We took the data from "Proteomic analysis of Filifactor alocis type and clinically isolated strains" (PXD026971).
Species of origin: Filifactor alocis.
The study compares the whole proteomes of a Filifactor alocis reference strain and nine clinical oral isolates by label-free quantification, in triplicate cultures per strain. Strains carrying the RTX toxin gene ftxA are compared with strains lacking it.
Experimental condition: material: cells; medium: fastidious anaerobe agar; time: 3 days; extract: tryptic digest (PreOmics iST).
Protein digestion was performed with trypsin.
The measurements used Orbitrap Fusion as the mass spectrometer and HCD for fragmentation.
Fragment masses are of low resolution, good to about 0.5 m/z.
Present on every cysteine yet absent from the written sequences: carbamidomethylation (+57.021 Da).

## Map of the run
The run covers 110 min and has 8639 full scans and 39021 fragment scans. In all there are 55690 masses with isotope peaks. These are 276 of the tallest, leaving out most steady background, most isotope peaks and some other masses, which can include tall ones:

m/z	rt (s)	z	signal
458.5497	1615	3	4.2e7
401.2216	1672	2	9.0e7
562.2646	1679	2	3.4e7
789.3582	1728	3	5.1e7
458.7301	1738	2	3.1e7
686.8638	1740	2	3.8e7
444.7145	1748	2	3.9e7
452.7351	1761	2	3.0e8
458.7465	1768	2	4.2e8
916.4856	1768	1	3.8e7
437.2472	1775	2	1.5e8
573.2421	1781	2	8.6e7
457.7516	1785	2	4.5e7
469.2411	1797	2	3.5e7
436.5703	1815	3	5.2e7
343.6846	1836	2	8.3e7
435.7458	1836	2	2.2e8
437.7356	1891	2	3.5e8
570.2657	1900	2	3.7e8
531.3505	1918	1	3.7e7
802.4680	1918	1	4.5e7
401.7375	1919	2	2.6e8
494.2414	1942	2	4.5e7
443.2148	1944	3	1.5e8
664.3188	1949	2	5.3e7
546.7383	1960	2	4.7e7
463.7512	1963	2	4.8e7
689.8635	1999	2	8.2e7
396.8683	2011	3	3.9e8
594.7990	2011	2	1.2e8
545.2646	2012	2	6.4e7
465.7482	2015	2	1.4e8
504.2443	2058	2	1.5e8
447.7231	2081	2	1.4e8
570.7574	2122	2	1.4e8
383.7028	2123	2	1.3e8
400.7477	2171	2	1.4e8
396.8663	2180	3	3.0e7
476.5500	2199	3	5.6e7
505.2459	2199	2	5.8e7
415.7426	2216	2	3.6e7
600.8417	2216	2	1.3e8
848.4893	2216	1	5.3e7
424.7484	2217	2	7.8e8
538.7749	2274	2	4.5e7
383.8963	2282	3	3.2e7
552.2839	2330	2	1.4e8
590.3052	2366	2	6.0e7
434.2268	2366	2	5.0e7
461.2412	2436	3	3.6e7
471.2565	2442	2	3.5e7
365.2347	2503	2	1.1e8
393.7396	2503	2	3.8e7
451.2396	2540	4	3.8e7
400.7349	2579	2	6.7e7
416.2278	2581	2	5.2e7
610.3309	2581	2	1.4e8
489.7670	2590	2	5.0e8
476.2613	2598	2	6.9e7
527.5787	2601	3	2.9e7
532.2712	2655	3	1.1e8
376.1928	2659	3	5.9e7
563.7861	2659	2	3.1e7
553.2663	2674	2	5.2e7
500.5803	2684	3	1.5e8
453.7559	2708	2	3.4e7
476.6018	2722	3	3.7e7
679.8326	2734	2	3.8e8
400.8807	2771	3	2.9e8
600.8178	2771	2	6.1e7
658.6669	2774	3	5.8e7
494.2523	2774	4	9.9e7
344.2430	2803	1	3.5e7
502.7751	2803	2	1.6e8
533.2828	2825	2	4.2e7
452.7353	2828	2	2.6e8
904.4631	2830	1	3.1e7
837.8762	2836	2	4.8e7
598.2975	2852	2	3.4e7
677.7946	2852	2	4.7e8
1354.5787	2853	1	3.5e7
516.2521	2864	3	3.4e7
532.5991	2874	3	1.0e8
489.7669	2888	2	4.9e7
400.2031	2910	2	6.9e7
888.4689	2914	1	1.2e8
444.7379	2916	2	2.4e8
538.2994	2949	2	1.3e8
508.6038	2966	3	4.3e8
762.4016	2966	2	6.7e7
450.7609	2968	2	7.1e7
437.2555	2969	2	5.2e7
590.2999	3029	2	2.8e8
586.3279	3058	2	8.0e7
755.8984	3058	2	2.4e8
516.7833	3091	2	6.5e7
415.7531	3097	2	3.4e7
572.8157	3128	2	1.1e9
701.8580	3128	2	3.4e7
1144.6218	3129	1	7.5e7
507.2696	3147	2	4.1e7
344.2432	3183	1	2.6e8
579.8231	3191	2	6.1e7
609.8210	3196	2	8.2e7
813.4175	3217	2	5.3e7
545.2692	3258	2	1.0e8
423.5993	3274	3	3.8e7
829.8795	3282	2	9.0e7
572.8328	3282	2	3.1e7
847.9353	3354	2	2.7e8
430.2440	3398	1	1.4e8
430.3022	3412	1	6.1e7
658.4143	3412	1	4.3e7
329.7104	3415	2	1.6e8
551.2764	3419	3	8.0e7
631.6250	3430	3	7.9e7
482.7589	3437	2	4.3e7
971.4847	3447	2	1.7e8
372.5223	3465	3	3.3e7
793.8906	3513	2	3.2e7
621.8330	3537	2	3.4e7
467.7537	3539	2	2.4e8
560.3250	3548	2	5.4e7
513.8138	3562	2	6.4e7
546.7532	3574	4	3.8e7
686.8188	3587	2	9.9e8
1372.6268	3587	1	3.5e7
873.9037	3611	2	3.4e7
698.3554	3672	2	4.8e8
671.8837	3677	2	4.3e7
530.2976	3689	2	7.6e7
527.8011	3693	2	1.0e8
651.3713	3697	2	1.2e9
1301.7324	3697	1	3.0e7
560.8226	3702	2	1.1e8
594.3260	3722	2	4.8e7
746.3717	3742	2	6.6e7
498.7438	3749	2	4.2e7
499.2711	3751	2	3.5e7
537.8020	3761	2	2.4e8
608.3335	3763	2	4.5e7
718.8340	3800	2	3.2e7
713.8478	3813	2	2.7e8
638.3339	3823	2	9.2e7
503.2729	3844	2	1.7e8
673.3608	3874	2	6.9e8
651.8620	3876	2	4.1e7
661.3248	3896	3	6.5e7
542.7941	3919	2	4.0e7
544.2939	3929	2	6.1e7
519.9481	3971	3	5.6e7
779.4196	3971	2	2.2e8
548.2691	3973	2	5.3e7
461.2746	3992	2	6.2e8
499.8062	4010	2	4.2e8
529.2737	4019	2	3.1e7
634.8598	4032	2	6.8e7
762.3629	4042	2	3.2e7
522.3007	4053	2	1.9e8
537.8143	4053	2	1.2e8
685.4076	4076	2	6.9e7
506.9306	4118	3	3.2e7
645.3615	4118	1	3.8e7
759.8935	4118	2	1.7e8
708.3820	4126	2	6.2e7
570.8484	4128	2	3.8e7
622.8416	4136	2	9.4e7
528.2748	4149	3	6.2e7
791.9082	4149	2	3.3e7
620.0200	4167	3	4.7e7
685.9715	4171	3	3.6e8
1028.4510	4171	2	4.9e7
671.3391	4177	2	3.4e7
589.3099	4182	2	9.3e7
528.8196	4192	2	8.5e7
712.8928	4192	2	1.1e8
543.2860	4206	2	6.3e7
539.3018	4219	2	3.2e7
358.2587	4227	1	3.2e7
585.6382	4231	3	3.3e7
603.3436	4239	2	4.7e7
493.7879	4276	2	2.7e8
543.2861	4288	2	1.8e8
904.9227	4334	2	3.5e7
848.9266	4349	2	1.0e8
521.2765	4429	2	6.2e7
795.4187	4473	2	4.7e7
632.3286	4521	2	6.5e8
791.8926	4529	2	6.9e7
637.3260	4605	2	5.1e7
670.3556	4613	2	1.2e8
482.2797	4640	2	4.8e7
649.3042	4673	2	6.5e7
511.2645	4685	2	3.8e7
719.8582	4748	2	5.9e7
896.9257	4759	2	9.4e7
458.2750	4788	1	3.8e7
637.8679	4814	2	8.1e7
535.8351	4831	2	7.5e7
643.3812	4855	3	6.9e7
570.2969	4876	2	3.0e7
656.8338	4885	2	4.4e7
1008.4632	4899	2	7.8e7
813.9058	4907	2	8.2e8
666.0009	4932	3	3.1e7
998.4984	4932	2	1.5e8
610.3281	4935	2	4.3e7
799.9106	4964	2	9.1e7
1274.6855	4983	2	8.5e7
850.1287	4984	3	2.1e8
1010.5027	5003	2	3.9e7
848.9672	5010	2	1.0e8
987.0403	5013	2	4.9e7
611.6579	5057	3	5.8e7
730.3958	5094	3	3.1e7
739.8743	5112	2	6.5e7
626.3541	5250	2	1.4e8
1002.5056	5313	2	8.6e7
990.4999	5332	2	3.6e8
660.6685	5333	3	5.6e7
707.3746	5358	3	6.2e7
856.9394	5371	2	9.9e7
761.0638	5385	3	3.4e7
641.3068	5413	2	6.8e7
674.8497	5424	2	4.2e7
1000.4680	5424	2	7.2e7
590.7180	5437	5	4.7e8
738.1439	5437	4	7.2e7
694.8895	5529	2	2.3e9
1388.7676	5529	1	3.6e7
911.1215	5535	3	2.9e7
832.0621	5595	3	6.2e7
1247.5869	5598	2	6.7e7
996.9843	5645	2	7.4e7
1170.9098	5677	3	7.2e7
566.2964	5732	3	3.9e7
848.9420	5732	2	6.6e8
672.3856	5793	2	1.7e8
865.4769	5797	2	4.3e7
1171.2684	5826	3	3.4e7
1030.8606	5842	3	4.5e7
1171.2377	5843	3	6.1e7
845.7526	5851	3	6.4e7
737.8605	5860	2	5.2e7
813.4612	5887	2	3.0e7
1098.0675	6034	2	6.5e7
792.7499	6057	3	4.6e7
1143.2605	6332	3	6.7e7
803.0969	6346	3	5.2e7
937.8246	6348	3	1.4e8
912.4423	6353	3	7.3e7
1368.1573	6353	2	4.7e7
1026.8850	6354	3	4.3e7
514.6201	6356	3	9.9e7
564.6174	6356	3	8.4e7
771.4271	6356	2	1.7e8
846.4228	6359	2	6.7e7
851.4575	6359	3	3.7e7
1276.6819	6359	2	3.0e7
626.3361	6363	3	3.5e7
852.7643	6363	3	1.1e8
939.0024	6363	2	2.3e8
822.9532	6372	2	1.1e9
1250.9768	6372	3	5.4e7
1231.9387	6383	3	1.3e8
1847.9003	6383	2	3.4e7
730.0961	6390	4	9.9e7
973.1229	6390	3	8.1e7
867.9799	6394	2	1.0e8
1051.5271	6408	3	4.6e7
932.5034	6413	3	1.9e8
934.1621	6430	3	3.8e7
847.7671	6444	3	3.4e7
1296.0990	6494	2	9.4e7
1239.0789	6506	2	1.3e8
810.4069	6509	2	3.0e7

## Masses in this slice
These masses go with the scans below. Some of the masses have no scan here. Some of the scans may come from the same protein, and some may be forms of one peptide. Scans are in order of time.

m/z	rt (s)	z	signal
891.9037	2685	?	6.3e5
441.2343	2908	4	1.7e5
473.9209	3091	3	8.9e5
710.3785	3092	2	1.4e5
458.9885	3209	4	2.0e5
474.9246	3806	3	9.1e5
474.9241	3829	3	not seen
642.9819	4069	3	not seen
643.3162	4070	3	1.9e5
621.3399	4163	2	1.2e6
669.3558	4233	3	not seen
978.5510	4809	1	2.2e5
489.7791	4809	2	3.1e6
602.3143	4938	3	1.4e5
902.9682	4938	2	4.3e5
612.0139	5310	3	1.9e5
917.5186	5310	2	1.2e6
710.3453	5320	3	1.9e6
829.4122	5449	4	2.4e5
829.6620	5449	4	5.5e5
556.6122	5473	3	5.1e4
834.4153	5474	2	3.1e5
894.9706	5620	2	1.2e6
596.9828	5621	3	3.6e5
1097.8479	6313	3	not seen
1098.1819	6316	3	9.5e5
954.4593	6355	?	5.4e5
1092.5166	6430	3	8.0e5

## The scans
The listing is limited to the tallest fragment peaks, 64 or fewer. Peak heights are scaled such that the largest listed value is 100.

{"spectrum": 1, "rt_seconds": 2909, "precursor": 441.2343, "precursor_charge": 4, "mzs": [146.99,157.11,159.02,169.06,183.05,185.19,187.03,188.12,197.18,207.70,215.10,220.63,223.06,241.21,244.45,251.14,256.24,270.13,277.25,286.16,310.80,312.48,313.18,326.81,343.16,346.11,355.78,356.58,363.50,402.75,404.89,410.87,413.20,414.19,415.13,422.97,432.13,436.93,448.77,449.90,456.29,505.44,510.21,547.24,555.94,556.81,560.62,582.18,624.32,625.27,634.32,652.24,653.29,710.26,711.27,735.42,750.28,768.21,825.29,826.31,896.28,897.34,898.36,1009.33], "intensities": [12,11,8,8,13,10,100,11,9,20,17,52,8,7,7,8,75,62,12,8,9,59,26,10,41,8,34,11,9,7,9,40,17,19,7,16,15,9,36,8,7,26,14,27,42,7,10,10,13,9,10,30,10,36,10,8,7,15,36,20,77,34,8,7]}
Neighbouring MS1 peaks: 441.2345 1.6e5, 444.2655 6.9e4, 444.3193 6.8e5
What it could be:
1. GERVPLTIADYDREK (very strong, 99%)
Assigned peaks: [(187.03, "b2"), (896.28, "y7"), (270.13, "b5 2+"), (555.94, "y9 2+"), (343.16, "b3"), (448.77, "y7 2+"), (710.26, "y5"), (825.29, "y6"), (355.78, "y5 2+"), (897.34, "y7 isotope"), (652.24, "b6"), (547.24, "y4"), (505.44, "y8 2+"), (826.31, "y6 isotope"), (414.19, "y3-H2O or a4"), (413.20, "y6 2+"), (432.13, "y3"), (624.32, "a6"), (146.99, "y1"), (653.29, "b6 isotope"), (634.32, "b6-H2O"), (711.27, "y5 isotope"), (326.81, "b6 2+"), (436.93, "precursor-H2O 4+"), (169.06, "b2-H2O"), (159.02, "a2"), (1009.33, "y8")]

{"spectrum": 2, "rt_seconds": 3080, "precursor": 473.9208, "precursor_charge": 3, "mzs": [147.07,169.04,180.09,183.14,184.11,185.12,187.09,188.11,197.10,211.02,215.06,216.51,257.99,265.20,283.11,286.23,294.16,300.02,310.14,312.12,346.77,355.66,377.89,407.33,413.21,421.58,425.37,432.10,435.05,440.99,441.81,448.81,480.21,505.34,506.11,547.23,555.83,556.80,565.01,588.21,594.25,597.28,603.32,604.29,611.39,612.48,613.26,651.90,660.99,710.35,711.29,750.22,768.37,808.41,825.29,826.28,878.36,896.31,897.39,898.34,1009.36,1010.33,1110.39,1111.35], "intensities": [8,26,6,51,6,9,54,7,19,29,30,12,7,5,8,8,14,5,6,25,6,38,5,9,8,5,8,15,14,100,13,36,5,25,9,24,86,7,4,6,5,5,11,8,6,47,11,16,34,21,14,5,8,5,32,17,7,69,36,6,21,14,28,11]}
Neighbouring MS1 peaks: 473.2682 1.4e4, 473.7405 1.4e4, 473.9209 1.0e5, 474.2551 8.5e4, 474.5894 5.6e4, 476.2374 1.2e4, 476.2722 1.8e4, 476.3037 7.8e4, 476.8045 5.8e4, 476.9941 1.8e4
Compared with scan 1, the neutral mass is about 342.17 Da lighter. The peaks in common include scan 1's y4, y6, y6 2+, y7, y7 2+, y8, y8 2+ and y9 2+. Moved by the same mass: that scan's b6 to 310.14 (b3 here).
What it could be:
1. VPLTIADYDREK (very strong, 99%)
Assigned peaks: [(440.99, "y11 3+"), (555.83, "y9 2+"), (896.31, "y7"), (612.48, "y10 2+"), (355.66, "b7 2+"), (448.81, "y7 2+"), (897.39, "y7 isotope"), (660.99, "y11 2+"), (825.29, "y6"), (1110.39, "y9"), (169.04, "a2"), (505.34, "y8 2+"), (547.23, "y4"), (710.35, "b7 or y5"), (1009.36, "y8"), (197.10, "b2"), (826.28, "y6 isotope"), (651.90, "y11-H2O 2+"), (432.10, "y3"), (1010.33, "y8 isotope"), (216.51, "y3 2+"), (1111.35, "y9 isotope"), (603.32, "y10-H2O 2+"), (147.07, "y1"), (413.21, "y6 2+"), (257.99, "y2-H2O"), (878.36, "y7-H2O"), (310.14, "b3")]

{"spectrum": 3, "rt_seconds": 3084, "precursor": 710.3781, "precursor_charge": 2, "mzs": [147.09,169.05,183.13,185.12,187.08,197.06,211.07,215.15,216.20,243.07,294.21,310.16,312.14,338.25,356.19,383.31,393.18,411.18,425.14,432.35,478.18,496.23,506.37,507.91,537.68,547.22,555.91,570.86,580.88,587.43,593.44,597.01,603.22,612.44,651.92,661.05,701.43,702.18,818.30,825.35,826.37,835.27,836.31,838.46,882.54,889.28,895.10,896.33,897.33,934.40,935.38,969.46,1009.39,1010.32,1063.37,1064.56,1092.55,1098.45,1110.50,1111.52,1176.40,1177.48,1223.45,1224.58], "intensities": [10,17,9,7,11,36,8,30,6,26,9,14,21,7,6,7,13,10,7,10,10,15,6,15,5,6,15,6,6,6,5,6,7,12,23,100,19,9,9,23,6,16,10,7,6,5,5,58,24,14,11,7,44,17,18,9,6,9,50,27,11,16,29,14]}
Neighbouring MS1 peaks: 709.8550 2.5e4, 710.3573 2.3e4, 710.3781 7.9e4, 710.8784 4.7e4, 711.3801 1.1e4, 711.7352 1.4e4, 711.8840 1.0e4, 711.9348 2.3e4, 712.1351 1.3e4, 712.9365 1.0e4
Same neutral mass as scan 2, at another charge and at about the same time. Shared peaks include that scan's y4, y6, y7, y8, y9, y9 2+, y10 2+ and y11 2+.
What it could be:
1. VPLTIADYDREK (very strong, 99%)
Assigned peaks: [(661.05, "y11 2+"), (896.33, "y7"), (1110.50, "y9"), (1009.39, "y8"), (197.06, "b2"), (1223.45, "y10"), (1111.52, "y9 isotope"), (897.33, "y7 isotope"), (825.35, "y6"), (651.92, "y11-H2O 2+"), (701.43, "precursor-H2O 2+"), (169.05, "a2"), (1010.32, "y8 isotope"), (496.23, "a5 or y8-H2O 2+"), (555.91, "y9 2+"), (1224.58, "y10 isotope"), (310.16, "b3"), (393.18, "b4-H2O"), (612.44, "y10 2+"), (432.35, "y3"), (411.18, "b4"), (147.09, "y1"), (603.22, "y10-H2O 2+"), (383.31, "a4"), (506.37, "b5-H2O"), (547.22, "y4"), (1092.55, "y9-H2O"), (826.37, "y6 isotope")]

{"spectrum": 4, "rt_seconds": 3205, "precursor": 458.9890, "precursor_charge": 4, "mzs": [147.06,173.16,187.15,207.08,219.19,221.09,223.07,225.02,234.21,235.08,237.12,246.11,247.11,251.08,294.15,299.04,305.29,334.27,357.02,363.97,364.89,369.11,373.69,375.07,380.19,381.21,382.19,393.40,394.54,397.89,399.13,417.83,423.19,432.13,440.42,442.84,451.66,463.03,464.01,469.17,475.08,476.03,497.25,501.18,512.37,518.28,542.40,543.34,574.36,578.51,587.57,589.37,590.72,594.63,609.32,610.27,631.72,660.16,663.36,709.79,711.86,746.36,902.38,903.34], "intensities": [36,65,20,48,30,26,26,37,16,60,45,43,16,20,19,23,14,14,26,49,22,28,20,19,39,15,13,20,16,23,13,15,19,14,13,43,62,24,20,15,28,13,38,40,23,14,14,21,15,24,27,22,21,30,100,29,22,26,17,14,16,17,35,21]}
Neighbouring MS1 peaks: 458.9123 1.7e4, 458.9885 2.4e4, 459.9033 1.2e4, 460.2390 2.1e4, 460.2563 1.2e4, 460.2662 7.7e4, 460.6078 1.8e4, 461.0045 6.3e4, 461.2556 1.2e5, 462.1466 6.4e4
What it could be:
1. YSFVYATVGVHPHEVK (very strong, 99%)
Assigned peaks: [(609.32, "y5"), (451.66, "y8 2+"), (246.11, "y2"), (501.18, "y9 2+"), (497.25, "b4"), (147.06, "y1"), (902.38, "y8"), (610.27, "y5 isotope"), (587.57, "y11 2+"), (660.16, "b5"), (223.07, "a2"), (512.37, "y4"), (903.34, "y8 isotope"), (373.69, "y6 2+"), (251.08, "b2"), (375.07, "y3"), (423.19, "y7 2+"), (746.36, "y6"), (469.17, "a4"), (305.29, "y5 2+")]

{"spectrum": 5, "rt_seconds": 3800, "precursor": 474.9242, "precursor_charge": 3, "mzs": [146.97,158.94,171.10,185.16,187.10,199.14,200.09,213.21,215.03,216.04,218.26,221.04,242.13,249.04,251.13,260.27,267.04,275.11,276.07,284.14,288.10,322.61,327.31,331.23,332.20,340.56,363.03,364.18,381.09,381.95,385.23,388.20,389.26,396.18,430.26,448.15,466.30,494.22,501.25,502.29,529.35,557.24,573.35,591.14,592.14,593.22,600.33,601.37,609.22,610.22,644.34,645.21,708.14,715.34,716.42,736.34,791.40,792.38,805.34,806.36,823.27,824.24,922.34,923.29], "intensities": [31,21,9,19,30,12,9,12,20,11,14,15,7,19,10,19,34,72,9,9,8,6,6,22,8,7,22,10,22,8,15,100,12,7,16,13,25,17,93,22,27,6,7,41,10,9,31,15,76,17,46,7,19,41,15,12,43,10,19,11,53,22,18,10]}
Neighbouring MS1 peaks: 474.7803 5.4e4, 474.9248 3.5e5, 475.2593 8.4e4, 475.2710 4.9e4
What it could be:
1. EHNLDVDVIIGAK (very strong, 99%)
Assigned peaks: [(388.20, "y4"), (501.25, "y5"), (609.22, "b5"), (275.11, "y3"), (823.27, "b7"), (591.14, "b5-H2O"), (715.34, "y7"), (267.04, "b2"), (146.97, "y1"), (600.33, "y6"), (381.09, "b3"), (363.03, "b3-H2O"), (824.24, "b7 isotope"), (502.29, "y5 isotope"), (249.04, "b2-H2O"), (922.34, "b8"), (494.22, "b4"), (610.22, "b5 isotope"), (716.42, "y7 isotope"), (601.37, "y6 isotope"), (389.26, "y4 isotope"), (251.13, "y5 2+"), (923.29, "b8 isotope")]

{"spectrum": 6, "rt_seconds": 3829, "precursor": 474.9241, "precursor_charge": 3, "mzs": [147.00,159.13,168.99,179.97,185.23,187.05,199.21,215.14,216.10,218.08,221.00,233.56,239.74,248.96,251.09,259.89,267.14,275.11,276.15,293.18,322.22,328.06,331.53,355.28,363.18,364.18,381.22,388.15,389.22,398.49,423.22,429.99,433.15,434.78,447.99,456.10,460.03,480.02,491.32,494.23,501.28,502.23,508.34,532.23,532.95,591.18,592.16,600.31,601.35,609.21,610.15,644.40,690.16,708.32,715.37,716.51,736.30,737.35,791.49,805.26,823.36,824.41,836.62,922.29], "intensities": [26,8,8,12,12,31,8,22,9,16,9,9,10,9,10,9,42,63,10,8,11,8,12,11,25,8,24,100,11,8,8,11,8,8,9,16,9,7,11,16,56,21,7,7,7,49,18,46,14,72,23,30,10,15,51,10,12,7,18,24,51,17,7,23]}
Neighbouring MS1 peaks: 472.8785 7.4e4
Same precursor as scan 5 and at about the same time. Shared peaks include that scan's b8, y1, y3, y4, y5, y5 2+, y6 and y7.
What it could be:
1. EHNLDVDVIIGAK (very strong, 99%)
Assigned peaks: [(388.15, "y4"), (609.21, "b5"), (275.11, "y3"), (501.28, "y5"), (715.37, "y7"), (823.36, "b7"), (591.18, "b5-H2O"), (600.31, "y6"), (267.14, "b2"), (147.00, "y1"), (363.18, "b3-H2O"), (381.22, "b3"), (805.26, "b7-H2O"), (922.29, "b8"), (610.15, "b5 isotope"), (502.23, "y5 isotope"), (824.41, "b7 isotope"), (494.23, "b4"), (218.08, "y2"), (708.32, "b6"), (601.35, "y6 isotope"), (389.22, "y4 isotope"), (716.51, "y7 isotope"), (251.09, "y5 2+"), (364.18, "b3-H2O isotope")]

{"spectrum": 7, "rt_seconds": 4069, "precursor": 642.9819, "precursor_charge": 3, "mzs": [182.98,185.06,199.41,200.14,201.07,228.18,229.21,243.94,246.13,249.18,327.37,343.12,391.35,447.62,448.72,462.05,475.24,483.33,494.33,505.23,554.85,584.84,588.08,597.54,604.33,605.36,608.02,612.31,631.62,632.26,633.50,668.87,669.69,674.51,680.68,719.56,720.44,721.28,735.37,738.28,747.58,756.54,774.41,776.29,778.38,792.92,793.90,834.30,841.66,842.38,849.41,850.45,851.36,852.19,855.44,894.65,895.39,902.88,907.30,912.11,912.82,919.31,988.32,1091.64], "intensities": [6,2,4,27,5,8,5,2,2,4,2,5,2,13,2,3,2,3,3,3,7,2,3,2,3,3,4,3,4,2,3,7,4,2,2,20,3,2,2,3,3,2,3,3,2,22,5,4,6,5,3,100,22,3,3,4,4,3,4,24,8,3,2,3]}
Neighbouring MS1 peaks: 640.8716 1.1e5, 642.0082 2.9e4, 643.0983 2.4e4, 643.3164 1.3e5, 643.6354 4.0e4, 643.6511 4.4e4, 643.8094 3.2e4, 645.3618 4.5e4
What it could be:
1. NIDFTEVVDRTNYNAR (very strong, 99%)
Assigned peaks: [(850.45, "y14 2+"), (200.14, "a2"), (792.92, "y13 2+"), (719.56, "y12 2+"), (447.62, "y7 2+"), (228.18, "b2"), (554.85, "y9 2+"), (668.87, "y11 2+"), (738.28, "y6"), (604.33, "y10 2+"), (246.13, "y2")]

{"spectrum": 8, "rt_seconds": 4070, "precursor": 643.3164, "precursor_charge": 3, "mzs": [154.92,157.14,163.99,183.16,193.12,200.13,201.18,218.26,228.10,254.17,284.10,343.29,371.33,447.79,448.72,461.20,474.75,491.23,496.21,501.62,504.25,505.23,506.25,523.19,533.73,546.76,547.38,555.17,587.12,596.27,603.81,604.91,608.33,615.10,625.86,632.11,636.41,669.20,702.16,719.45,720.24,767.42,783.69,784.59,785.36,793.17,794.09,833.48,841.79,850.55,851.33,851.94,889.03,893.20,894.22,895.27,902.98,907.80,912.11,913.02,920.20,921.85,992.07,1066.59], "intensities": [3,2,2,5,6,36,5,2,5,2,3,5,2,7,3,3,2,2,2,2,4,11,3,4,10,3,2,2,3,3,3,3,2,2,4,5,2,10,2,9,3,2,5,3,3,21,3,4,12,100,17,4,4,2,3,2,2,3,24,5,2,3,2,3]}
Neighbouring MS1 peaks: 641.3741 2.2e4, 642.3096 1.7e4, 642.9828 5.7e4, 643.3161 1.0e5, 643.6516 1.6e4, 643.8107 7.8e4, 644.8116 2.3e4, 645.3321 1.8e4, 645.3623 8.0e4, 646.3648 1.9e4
What it could be:
1. NIDFTEVVDRTNYNAR at M+1 (very strong, 99%)
Assigned peaks: [(850.55, "y14 2+"), (200.13, "a2"), (793.17, "y13 2+"), (505.23, "y8 2+ or y4-H2O"), (669.20, "y11 2+"), (719.45, "y12 2+"), (523.19, "y4")]

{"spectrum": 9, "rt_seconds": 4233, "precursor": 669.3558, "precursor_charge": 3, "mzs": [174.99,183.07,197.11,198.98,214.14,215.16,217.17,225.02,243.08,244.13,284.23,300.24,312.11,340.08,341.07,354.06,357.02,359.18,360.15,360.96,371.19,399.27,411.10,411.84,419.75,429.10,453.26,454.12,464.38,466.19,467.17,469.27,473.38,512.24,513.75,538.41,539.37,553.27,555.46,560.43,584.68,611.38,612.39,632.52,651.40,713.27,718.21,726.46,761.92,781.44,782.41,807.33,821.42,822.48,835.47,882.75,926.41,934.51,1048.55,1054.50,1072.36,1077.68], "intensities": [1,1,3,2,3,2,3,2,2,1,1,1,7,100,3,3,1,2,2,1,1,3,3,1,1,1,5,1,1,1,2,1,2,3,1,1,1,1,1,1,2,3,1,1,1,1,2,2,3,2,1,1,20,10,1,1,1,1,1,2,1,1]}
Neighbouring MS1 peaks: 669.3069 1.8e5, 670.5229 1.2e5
What it could be:
1. QIELANECNLPIVIHSR (very strong, 99%)
Assigned peaks: [(821.42, "y7"), (822.48, "y7 isotope"), (611.38, "y5"), (411.10, "y7 2+"), (399.27, "y3"), (761.92, "y13 2+"), (354.06, "b3-NH3"), (214.14, "a2"), (512.24, "y4"), (1054.50, "b9-H2O"), (612.39, "y5 isotope")]

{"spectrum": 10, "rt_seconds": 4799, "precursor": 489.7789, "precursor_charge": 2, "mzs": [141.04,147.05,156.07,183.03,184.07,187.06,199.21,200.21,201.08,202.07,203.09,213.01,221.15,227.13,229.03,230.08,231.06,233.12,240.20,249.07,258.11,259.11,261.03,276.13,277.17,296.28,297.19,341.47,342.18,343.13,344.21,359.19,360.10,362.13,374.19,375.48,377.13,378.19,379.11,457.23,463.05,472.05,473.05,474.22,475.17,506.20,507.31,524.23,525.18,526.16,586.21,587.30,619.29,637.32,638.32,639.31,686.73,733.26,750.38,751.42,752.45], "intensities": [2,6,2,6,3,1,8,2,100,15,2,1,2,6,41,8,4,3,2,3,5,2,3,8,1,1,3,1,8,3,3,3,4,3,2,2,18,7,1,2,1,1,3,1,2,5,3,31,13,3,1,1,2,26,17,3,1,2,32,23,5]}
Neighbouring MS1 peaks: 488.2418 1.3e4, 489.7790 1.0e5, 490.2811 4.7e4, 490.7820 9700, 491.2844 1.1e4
What it could be:
1. DLLIFTEK (very strong, 99%)
Assigned peaks: [(201.08, "a2"), (229.03, "b2"), (750.38, "y6"), (524.23, "y4"), (637.32, "y5"), (377.13, "y3"), (525.18, "y4 isotope"), (276.13, "y2"), (342.18, "b3"), (147.05, "y1"), (258.11, "y2-H2O"), (506.20, "y4-H2O"), (360.10, "y3-NH3"), (359.19, "y3-H2O"), (619.29, "y5-H2O")]

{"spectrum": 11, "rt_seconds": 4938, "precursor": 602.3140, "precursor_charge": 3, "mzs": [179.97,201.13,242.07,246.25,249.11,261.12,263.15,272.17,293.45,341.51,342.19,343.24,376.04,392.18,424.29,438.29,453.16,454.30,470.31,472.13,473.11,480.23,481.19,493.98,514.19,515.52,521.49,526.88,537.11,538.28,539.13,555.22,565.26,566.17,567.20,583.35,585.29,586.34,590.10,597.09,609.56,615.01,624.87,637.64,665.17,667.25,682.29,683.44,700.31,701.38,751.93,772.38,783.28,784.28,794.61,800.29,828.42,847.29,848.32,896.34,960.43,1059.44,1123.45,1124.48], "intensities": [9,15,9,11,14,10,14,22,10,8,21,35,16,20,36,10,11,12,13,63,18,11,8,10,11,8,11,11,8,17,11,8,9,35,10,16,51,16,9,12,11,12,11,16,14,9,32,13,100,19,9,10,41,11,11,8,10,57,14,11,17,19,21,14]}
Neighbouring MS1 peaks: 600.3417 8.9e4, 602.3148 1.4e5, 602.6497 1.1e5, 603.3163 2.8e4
What it could be:
1. QLNNLVYLM[+15.9949]DIEAPR (very strong, 99%)
Assigned peaks: [(700.31, "y6"), (472.13, "y4"), (847.29, "y7"), (585.29, "y5"), (424.29, "y7 2+"), (343.24, "y3"), (566.17, "b5-NH3"), (682.29, "b6"), (272.17, "y2"), (1123.45, "y9"), (701.38, "y6 isotope"), (473.11, "y4 isotope"), (960.43, "y8"), (583.35, "b5"), (586.34, "y5 isotope"), (848.32, "y7 isotope"), (1124.48, "y9 isotope"), (683.44, "b6 isotope"), (470.31, "b4"), (453.16, "b4-NH3"), (567.20, "b5-NH3 isotope"), (565.26, "b5-H2O"), (667.25, "b11 2+"), (242.07, "b2")]

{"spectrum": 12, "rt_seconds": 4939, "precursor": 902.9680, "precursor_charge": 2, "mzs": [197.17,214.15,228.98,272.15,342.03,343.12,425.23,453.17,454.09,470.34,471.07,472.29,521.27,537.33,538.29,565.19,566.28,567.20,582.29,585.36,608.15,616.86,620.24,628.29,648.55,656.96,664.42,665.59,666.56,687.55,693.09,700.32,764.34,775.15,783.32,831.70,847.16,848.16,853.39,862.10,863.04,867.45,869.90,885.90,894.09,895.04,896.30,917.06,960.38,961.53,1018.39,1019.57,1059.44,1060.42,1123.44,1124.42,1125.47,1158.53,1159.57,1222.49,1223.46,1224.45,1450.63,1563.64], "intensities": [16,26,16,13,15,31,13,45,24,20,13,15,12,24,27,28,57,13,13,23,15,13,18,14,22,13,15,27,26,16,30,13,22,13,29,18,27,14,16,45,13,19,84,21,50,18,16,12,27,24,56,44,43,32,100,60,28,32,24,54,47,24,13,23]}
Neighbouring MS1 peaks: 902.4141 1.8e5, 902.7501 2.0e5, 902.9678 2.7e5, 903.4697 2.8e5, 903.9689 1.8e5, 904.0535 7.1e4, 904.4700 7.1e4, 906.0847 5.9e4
Same neutral mass as scan 11, at another charge and at about the same time. Recurring here: that scan's y2, y3, y4, y5, y6, y7, y8 and y9.
What it could be:
1. QLNNLVYLM[+15.9949]DIEAPR (very strong, 99%)
Assigned peaks: [(1123.44, "y9"), (1124.42, "y9 isotope"), (566.28, "b5-NH3"), (1222.49, "y10"), (894.09, "precursor-H2O 2+"), (1223.46, "y10 isotope"), (453.17, "b4-NH3"), (343.12, "y3"), (565.19, "b5-H2O"), (847.16, "y7"), (960.38, "y8"), (214.15, "a2"), (1563.64, "y13"), (585.36, "y5"), (472.29, "y4"), (664.42, "b6-H2O"), (848.16, "y7 isotope"), (700.32, "y6"), (272.15, "y2")]

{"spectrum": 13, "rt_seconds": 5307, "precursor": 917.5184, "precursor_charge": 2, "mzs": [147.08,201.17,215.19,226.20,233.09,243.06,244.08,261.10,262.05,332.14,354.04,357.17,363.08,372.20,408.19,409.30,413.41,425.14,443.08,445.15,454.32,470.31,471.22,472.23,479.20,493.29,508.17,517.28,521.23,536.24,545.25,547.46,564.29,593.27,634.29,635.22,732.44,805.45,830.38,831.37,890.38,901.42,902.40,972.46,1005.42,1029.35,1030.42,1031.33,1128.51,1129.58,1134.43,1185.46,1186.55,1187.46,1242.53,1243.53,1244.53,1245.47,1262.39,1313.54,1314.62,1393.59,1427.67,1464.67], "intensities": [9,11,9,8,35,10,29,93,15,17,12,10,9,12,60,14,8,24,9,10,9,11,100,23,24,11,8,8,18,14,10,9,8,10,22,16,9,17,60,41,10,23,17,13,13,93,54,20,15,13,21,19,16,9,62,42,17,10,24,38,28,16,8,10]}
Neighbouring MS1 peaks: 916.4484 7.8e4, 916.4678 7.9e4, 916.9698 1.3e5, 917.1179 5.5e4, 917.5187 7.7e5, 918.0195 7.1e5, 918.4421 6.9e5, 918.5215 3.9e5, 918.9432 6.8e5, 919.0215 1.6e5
What it could be:
1. FIFIAGGVGAAPVYPQVK (very strong, 99%)
Assigned peaks: [(471.22, "y4"), (1029.35, "y10"), (261.10, "b2"), (1242.53, "y13"), (408.19, "b3"), (830.38, "y7"), (1030.42, "y10 isotope"), (1243.53, "y13 isotope"), (831.37, "y7 isotope"), (1313.54, "y14"), (233.09, "a2"), (244.08, "b2-NH3"), (1314.62, "y14 isotope"), (901.42, "y8"), (472.23, "y4 isotope"), (634.29, "y5"), (1185.46, "y12"), (521.23, "b4"), (805.45, "b8"), (902.40, "y8 isotope"), (1186.55, "y12 isotope"), (1128.51, "y11"), (409.30, "b3 isotope"), (1129.58, "y11 isotope"), (972.46, "y9"), (493.29, "a4"), (593.27, "y12 2+"), (357.17, "y3-NH3"), (243.06, "b2-H2O"), (147.08, "y1"), (564.29, "a5")]

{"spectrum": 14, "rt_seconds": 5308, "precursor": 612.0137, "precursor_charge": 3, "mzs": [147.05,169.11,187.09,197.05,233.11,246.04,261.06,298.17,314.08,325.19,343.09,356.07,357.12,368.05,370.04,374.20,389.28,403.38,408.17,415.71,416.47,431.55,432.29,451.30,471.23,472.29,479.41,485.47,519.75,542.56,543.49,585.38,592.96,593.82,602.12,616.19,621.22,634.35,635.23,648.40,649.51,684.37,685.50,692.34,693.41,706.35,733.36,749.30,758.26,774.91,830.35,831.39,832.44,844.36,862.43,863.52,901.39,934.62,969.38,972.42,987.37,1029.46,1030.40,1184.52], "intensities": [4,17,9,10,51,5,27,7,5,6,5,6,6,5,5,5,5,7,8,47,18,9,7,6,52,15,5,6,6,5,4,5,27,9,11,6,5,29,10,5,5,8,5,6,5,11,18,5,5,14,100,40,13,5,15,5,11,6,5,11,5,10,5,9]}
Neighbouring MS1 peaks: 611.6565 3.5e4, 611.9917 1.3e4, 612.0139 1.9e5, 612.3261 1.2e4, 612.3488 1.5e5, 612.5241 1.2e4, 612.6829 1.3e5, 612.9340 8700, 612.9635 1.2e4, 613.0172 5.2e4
The same neutral mass as scan 13, in a different charge state and at about the same time. The peaks in common include that scan's b3, y1, y4, y5, y7, y8, y9 and y10.
What it could be:
1. FIFIAGGVGAAPVYPQVK (very strong, 99%)
Assigned peaks: [(830.35, "y7"), (471.23, "y4"), (233.11, "a2"), (415.71, "y7 2+"), (831.39, "y7 isotope"), (634.35, "y5"), (261.06, "b2"), (733.36, "y6"), (472.29, "y4 isotope"), (862.43, "b9"), (901.39, "y8"), (706.35, "b7"), (972.42, "y9"), (635.23, "y5 isotope"), (1029.46, "y10"), (431.55, "b9 2+"), (408.17, "b3"), (451.30, "y8 2+"), (357.12, "y3-NH3"), (246.04, "y2"), (1030.40, "y10 isotope"), (863.52, "b9 isotope"), (374.20, "y3"), (147.05, "y1")]

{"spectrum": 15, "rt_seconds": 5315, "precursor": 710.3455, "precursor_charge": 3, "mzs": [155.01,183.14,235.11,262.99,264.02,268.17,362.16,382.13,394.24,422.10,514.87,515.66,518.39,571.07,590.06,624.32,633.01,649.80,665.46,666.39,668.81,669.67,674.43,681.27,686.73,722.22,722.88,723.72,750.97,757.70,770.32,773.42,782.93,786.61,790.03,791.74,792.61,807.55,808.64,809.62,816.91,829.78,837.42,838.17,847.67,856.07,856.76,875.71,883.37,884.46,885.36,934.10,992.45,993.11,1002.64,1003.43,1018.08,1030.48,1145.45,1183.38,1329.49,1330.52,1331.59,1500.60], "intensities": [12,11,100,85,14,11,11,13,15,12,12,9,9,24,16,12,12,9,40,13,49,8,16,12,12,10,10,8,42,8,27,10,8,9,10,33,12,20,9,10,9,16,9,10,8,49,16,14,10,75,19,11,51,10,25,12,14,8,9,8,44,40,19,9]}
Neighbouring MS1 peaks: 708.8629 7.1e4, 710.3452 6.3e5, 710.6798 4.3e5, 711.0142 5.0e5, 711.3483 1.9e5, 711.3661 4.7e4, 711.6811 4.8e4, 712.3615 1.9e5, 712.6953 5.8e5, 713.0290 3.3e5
What it could be:
1. DFVGPLGNPSDFIHEDIEK (very strong, 99%)
Assigned peaks: [(235.11, "a2"), (262.99, "b2"), (884.46, "y16 2+"), (992.45, "b18 2+"), (856.07, "y15 2+"), (1329.49, "y11"), (750.97, "y13 2+"), (665.46, "y11 2+"), (1330.52, "y11 isotope"), (770.32, "y6"), (571.07, "y15 3+"), (807.55, "y14 2+"), (590.06, "y16 3+"), (633.01, "y5"), (934.10, "y17 2+"), (362.16, "b3"), (722.22, "y12 2+"), (883.37, "y7"), (1145.45, "y9"), (1500.60, "y13"), (1030.48, "y8")]

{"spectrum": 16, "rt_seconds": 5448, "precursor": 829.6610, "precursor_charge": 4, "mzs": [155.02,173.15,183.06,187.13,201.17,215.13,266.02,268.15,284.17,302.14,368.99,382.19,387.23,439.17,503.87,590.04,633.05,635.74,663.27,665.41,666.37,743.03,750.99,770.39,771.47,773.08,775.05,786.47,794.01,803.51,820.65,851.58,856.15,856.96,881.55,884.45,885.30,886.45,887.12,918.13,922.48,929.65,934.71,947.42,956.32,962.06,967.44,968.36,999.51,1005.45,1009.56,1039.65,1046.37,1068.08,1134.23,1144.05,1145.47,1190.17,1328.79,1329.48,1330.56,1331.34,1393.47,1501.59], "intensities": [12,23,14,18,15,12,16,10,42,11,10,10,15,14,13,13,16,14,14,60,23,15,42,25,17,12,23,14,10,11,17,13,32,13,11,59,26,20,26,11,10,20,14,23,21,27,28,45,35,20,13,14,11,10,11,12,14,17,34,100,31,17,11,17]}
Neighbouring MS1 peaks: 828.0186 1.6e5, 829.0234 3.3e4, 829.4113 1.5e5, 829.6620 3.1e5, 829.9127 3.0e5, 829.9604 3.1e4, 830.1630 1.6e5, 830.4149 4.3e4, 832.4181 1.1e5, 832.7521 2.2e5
What it could be:
1. LSTLNEGDSLRDFVGPLGNPSDFIHEDIEK at M+1 (strong, 90%)
2. LSTLN[+0.9840]EGDSLRDFVGPLGNPSDFIHEDIEK (very weak, 5%)
Assigned peaks, taking the likeliest candidate: [(665.41, "y11 2+"), (884.45, "y16 2+"), (284.17, "b3-H2O"), (750.99, "y13 2+"), (1328.79, "y24 2+"), (856.15, "y15 2+"), (770.39, "y6"), (173.15, "a2"), (1005.45, "y27 3+"), (929.65, "y25 3+"), (387.23, "a4"), (201.17, "b2"), (183.06, "b2-H2O"), (1145.47, "y9"), (851.58, "b16 2+"), (1134.23, "b22-H2O 2+ or y20-H2O 2+"), (302.14, "b3"), (1393.47, "y25 2+"), (794.01, "b15-H2O 2+"), (1068.08, "y29 3+")]

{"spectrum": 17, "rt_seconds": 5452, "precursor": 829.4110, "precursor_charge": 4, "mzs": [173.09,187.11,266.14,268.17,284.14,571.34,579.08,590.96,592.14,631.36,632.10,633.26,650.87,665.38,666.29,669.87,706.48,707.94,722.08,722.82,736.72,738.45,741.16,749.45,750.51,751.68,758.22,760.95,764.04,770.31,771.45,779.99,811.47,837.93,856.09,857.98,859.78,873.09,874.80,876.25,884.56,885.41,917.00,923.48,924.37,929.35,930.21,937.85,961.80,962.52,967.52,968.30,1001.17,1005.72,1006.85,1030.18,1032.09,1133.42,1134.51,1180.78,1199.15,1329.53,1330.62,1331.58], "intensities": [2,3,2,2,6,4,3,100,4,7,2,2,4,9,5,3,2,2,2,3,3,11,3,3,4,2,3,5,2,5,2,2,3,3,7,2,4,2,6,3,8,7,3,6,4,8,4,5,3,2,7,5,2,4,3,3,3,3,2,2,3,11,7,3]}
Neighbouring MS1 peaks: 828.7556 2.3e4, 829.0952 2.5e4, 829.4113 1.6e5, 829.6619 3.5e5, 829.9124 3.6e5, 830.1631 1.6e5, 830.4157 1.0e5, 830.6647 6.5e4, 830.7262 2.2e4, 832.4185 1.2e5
Relative to scan 15, this peptide measures about 1185.60 Da heavier. Shared peaks include scan 15's y6, y11 2+, y15 2+ and y16 2+.
What it could be:
1. LSTLNEGDSLRDFVGPLGNPSDFIHEDIEK (strong, 90%)
Assigned peaks: [(1329.53, "y11 or y24 2+"), (665.38, "y11 2+"), (884.56, "y16 2+"), (856.09, "y15 2+"), (284.14, "b3-H2O"), (770.31, "y6"), (771.45, "y6 isotope"), (173.09, "a2")]

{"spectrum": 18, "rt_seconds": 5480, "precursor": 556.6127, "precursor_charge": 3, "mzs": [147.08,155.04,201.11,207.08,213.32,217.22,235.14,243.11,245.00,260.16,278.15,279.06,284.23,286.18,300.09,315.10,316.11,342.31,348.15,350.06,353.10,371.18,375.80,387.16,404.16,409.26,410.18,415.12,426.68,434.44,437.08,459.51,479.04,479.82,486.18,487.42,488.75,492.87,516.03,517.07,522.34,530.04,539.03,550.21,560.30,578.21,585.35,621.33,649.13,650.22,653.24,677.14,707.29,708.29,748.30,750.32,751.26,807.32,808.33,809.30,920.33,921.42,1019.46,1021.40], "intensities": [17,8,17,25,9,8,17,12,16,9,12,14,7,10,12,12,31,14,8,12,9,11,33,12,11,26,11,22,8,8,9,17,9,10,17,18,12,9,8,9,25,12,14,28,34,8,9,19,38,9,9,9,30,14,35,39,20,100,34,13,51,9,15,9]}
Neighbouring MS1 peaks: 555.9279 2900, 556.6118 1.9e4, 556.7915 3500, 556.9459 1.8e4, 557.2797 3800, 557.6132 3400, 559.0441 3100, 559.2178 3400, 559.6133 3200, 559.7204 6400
What it could be:
1. AYDEAVVIGPMIMMK (very strong, 99%)
Assigned peaks: [(807.32, "y7"), (920.33, "y8"), (750.32, "y6"), (649.13, "b6"), (748.30, "b7"), (808.33, "y7 isotope"), (560.30, "y10 2+"), (375.80, "y6 2+"), (550.21, "b5"), (409.26, "y3"), (522.34, "y4"), (207.08, "a2"), (751.26, "y6 isotope"), (621.33, "b12-H2O 2+ or a6"), (235.14, "b2"), (147.08, "y1"), (1019.46, "y9"), (350.06, "b3"), (278.15, "y2"), (404.16, "y7 2+"), (479.04, "b4"), (921.42, "y8 isotope"), (650.22, "b6 isotope"), (653.24, "y5")]

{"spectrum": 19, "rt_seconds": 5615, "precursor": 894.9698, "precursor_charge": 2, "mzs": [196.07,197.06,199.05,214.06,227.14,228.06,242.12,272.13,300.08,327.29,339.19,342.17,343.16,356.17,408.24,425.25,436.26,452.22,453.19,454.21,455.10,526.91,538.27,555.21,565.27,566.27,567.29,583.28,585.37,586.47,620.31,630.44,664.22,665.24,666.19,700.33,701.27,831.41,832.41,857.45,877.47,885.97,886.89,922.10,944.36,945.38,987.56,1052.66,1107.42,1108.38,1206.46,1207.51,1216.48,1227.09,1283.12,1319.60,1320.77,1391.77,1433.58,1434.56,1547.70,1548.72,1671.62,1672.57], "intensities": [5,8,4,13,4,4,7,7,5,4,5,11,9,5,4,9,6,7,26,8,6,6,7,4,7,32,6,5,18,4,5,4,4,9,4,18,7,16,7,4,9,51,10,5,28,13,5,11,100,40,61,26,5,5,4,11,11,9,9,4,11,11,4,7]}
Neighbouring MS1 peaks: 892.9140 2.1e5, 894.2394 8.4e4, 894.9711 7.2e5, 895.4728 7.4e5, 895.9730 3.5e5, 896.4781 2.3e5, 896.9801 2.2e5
Compared with scan 11, this peptide measures about 16.00 Da lighter. Shared peaks include that scan's b2, b5, y2, y3, y5 and y6. Shifted by that mass: scan 11's y7 to 831.41, y8 to 944.36, y9 to 1107.42.
What it could be:
1. QLNNLVYLMDIEAPR (very strong, 99%)
Assigned peaks: [(1107.42, "y9"), (1206.46, "y10"), (885.97, "precursor-H2O 2+"), (1108.38, "y9 isotope"), (566.27, "b5-NH3"), (944.36, "y8"), (453.19, "b4-NH3"), (1207.51, "y10 isotope"), (585.37, "y5"), (700.33, "y6"), (831.41, "y7"), (214.06, "a2"), (945.38, "y8 isotope"), (1548.72, "y13 isotope"), (1319.60, "y11"), (1320.77, "y11 isotope"), (1547.70, "y13"), (665.24, "b6-NH3"), (1433.58, "y12"), (343.16, "y3"), (454.21, "b4-NH3 isotope"), (565.27, "b5-H2O"), (242.12, "b2"), (272.13, "y2"), (832.41, "y7 isotope"), (701.27, "y6 isotope"), (452.22, "b4-H2O"), (583.28, "b5"), (356.17, "b3"), (339.19, "b3-NH3"), (664.22, "b6-H2O"), (666.19, "b6-NH3 isotope"), (1434.56, "y12 isotope"), (586.47, "y5 isotope"), (555.21, "a5")]

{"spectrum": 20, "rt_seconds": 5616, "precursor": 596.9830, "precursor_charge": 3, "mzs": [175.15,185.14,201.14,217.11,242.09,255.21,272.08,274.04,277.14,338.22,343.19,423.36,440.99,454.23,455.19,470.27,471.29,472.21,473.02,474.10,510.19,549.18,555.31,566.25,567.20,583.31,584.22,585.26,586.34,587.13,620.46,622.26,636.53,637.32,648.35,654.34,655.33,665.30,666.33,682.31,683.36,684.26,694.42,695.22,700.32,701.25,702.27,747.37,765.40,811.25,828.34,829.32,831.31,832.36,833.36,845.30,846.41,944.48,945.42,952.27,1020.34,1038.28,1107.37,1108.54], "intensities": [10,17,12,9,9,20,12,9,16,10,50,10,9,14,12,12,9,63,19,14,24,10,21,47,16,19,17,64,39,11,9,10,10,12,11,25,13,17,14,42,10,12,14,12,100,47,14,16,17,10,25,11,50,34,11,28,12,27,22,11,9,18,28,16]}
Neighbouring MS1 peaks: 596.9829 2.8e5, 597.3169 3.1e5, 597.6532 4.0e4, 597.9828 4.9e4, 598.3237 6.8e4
Same neutral mass as scan 19, at another charge and at about the same time. The peaks in common include scan 19's b2, b5, y2, y3, y5, y6, y7 and y8.
What it could be:
1. QLNNLVYLMDIEAPR (very strong, 99%)
Assigned peaks: [(700.32, "y6"), (585.26, "y5"), (472.21, "y4"), (343.19, "y3"), (831.31, "y7"), (566.25, "b5-NH3"), (701.25, "y6 isotope"), (682.31, "b6"), (832.36, "y7 isotope"), (845.30, "b7"), (944.48, "y8"), (654.34, "a6"), (555.31, "a5"), (473.02, "y4 isotope"), (583.31, "b5"), (665.30, "b6-NH3"), (567.20, "b5-NH3 isotope"), (454.23, "y4-H2O"), (846.41, "b7 isotope"), (470.27, "b4"), (272.08, "y2"), (423.36, "b7 2+"), (175.15, "y1"), (683.36, "b6 isotope"), (242.09, "b2")]

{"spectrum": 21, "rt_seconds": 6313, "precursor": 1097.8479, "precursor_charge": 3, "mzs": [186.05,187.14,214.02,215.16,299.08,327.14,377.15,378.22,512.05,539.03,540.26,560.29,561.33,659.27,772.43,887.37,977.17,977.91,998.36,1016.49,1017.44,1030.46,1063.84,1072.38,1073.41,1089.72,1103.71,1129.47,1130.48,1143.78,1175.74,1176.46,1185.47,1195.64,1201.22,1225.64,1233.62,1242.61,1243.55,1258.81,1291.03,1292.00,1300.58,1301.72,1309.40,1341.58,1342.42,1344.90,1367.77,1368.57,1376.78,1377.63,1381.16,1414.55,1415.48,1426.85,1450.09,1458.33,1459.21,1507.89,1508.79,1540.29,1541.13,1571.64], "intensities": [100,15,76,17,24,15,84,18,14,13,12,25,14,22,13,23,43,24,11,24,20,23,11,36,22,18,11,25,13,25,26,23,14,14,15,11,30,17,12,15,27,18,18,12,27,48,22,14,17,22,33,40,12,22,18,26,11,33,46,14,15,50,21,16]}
What it could be:
1. NVYYATDDGSFGFHGM[+15.9949]VTALLEDLVNNQGK (very strong, 99%)
Assigned peaks: [(186.05, "a2 or y2-H2O"), (377.15, "b3"), (214.02, "b2"), (1341.58, "y25 2+"), (1458.33, "y27 2+"), (1376.78, "y26 2+"), (1291.03, "y24 2+"), (1175.74, "y22 2+"), (560.29, "y5"), (1129.47, "y10"), (1016.49, "y9"), (887.37, "y8"), (1030.46, "y19 2+"), (659.27, "y6"), (1414.55, "y13 or b26-H2O 2+"), (1017.44, "y9 isotope"), (378.22, "b3 isotope"), (1242.61, "y11"), (1367.77, "y26-H2O 2+"), (772.43, "y7"), (1130.48, "y10 isotope"), (1243.55, "y11 isotope"), (998.36, "y9-H2O"), (1225.64, "y11-NH3"), (1103.71, "y20 2+")]

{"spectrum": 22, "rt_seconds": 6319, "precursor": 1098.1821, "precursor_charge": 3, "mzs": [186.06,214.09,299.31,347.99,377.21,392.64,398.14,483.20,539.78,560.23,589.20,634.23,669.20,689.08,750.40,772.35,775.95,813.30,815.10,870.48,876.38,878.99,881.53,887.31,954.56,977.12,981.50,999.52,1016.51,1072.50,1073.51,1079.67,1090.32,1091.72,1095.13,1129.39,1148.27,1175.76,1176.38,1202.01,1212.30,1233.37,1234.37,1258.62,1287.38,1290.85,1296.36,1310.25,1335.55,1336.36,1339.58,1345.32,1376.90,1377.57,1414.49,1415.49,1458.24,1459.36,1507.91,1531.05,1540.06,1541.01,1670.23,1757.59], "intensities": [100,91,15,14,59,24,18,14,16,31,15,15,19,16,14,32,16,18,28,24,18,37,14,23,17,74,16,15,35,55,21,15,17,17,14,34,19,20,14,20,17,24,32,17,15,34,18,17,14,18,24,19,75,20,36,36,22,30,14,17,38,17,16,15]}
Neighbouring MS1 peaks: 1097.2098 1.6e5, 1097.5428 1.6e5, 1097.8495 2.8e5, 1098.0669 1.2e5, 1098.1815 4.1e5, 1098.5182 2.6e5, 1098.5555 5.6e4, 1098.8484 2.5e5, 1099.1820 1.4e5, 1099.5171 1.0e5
What it could be:
1. NVYYATDDGSFGFHGM[+15.9949]VTALLEDLVNNQGK at M+1 (strong, 90%)
Assigned peaks: [(186.06, "a2 or y2-H2O"), (214.09, "b2"), (1376.90, "y26 2+"), (377.21, "b3"), (1540.06, "y28 2+"), (1414.49, "y13 or b26-H2O 2+"), (1016.51, "y9"), (1290.85, "y24 2+"), (1129.39, "y10"), (772.35, "y7"), (560.23, "y5"), (1233.37, "b11 or y23 2+"), (887.31, "y8"), (1458.24, "y27 2+"), (1175.76, "y22 2+"), (999.52, "b9 or y9-NH3")]

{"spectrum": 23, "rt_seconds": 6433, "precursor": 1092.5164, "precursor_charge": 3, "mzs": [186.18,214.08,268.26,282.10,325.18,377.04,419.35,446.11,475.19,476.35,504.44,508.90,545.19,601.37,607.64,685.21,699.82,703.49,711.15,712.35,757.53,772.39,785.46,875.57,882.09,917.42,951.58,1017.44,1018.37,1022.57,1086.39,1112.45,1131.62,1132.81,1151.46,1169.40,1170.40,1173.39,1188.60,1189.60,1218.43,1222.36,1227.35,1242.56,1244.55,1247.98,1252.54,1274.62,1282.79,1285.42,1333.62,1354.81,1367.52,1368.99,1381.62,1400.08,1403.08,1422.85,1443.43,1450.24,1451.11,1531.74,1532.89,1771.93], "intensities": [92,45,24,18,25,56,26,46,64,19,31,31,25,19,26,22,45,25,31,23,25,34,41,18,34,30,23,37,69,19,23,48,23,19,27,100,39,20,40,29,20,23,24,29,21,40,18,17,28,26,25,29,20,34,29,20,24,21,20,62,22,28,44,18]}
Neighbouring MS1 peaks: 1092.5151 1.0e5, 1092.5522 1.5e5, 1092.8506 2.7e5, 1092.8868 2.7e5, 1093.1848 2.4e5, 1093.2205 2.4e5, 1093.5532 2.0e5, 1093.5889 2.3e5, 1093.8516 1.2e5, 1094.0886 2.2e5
Compared with scan 21, this peptide measures about 15.99 Da lighter. Recurring here: scan 21's b2, b3, y7 and y11. Moved by the same mass, divided by the ion's charge: that scan's y24 2+ to 1282.79, y25 2+ to 1333.62, y26 2+ to 1368.99, y27 2+ to 1450.24.
What it could be:
1. NVYYATDDGSFGFHGMVTALLEDLVNNQGK (strong, 90%)
Assigned peaks: [(1450.24, "y27 2+"), (377.04, "b3"), (1112.45, "y10-NH3"), (446.11, "y4"), (214.08, "b2"), (1017.44, "b19 2+"), (882.09, "b16 2+"), (772.39, "y7"), (1368.99, "y26 2+"), (508.90, "y9 2+"), (1242.56, "y11"), (1282.79, "y24 2+"), (1531.74, "y28 2+"), (757.53, "y14 2+"), (1333.62, "y25 2+"), (1086.39, "b10"), (1252.54, "b23 2+")]

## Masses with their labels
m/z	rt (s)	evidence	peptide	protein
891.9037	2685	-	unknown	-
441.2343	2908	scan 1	GERVPLTIADYDREK	Ferredoxin--NADP+ reductase, subunit alpha (D6GR39)
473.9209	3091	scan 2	VPLTIADYDREK	Ferredoxin--NADP+ reductase, subunit alpha (D6GR39)
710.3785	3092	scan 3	VPLTIADYDREK	Ferredoxin--NADP+ reductase, subunit alpha (D6GR39)
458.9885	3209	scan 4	YSFVYATVGVHPHEVK	Hydrolase, TatD family (D6GRZ6)
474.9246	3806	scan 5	EHNLDVDVIIGAK	Ferredoxin--NADP+ reductase, subunit alpha (D6GR39)
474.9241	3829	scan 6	EHNLDVDVIIGAK	Ferredoxin--NADP+ reductase, subunit alpha (D6GR39)
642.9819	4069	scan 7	NIDFTEVVDRTNYNAR	Hydrolase, TatD family (D6GRZ6)
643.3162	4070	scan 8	NIDFTEVVDRTNYNAR at M+1	Hydrolase, TatD family (D6GRZ6)
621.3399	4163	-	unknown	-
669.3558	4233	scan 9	QIELANECNLPIVIHSR	Hydrolase, TatD family (D6GRZ6)
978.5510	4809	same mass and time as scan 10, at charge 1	DLLIFTEK	Ferredoxin--NADP+ reductase, subunit alpha (D6GR39)
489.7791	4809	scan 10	DLLIFTEK	Ferredoxin--NADP+ reductase, subunit alpha (D6GR39)
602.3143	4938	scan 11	QLNNLVYLM[+15.9949]DIEAPR	Ferredoxin--NADP+ reductase, subunit alpha (D6GR39)
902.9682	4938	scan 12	QLNNLVYLM[+15.9949]DIEAPR	Ferredoxin--NADP+ reductase, subunit alpha (D6GR39)
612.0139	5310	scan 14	FIFIAGGVGAAPVYPQVK	Ferredoxin--NADP+ reductase, subunit alpha (D6GR39)
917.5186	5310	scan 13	FIFIAGGVGAAPVYPQVK	Ferredoxin--NADP+ reductase, subunit alpha (D6GR39)
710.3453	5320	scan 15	DFVGPLGNPSDFIHEDIEK	Ferredoxin--NADP+ reductase, subunit alpha (D6GR39)
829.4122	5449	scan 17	LSTLNEGDSLRDFVGPLGNPSDFIHEDIEK	Ferredoxin--NADP+ reductase, subunit alpha (D6GR39)
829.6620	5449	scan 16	LSTLNEGDSLRDFVGPLGNPSDFIHEDIEK at M+1	Ferredoxin--NADP+ reductase, subunit alpha (D6GR39)
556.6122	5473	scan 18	AYDEAVVIGPMIMMK	Ferredoxin--NADP+ reductase, subunit alpha (D6GR39)
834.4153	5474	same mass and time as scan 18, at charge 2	AYDEAVVIGPMIMMK	Ferredoxin--NADP+ reductase, subunit alpha (D6GR39)
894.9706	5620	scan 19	QLNNLVYLMDIEAPR	Ferredoxin--NADP+ reductase, subunit alpha (D6GR39)
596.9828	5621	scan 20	QLNNLVYLMDIEAPR	Ferredoxin--NADP+ reductase, subunit alpha (D6GR39)
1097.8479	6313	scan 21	NVYYATDDGSFGFHGM[+15.9949]VTALLEDLVNNQGK	Ferredoxin--NADP+ reductase, subunit alpha (D6GR39)
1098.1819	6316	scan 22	NVYYATDDGSFGFHGM[+15.9949]VTALLEDLVNNQGK at M+1	Ferredoxin--NADP+ reductase, subunit alpha (D6GR39)
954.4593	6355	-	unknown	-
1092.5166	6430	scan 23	NVYYATDDGSFGFHGMVTALLEDLVNNQGK	Ferredoxin--NADP+ reductase, subunit alpha (D6GR39)

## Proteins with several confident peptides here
- Scans 1, 2, 3, 5, 6, 10, 11, 12, 13, 14, 15, 16, 17, 18, 19, 20, 21, 22 and 23: 10 peptides of Ferredoxin--NADP+ reductase, subunit alpha (HMPREF0389_00043, D6GR39). These scans cover residues 10-24, 43-57, 74-103, 109-126, 130-142, 145-152 and 159-203 of its 298 residues.
- Scans 4, 7, 8 and 9: 3 peptides of Hydrolase, TatD family (HMPREF0389_00352, D6GRZ6). These scans cover residues 54-69, 115-131 and 234-249 of its 254 residues.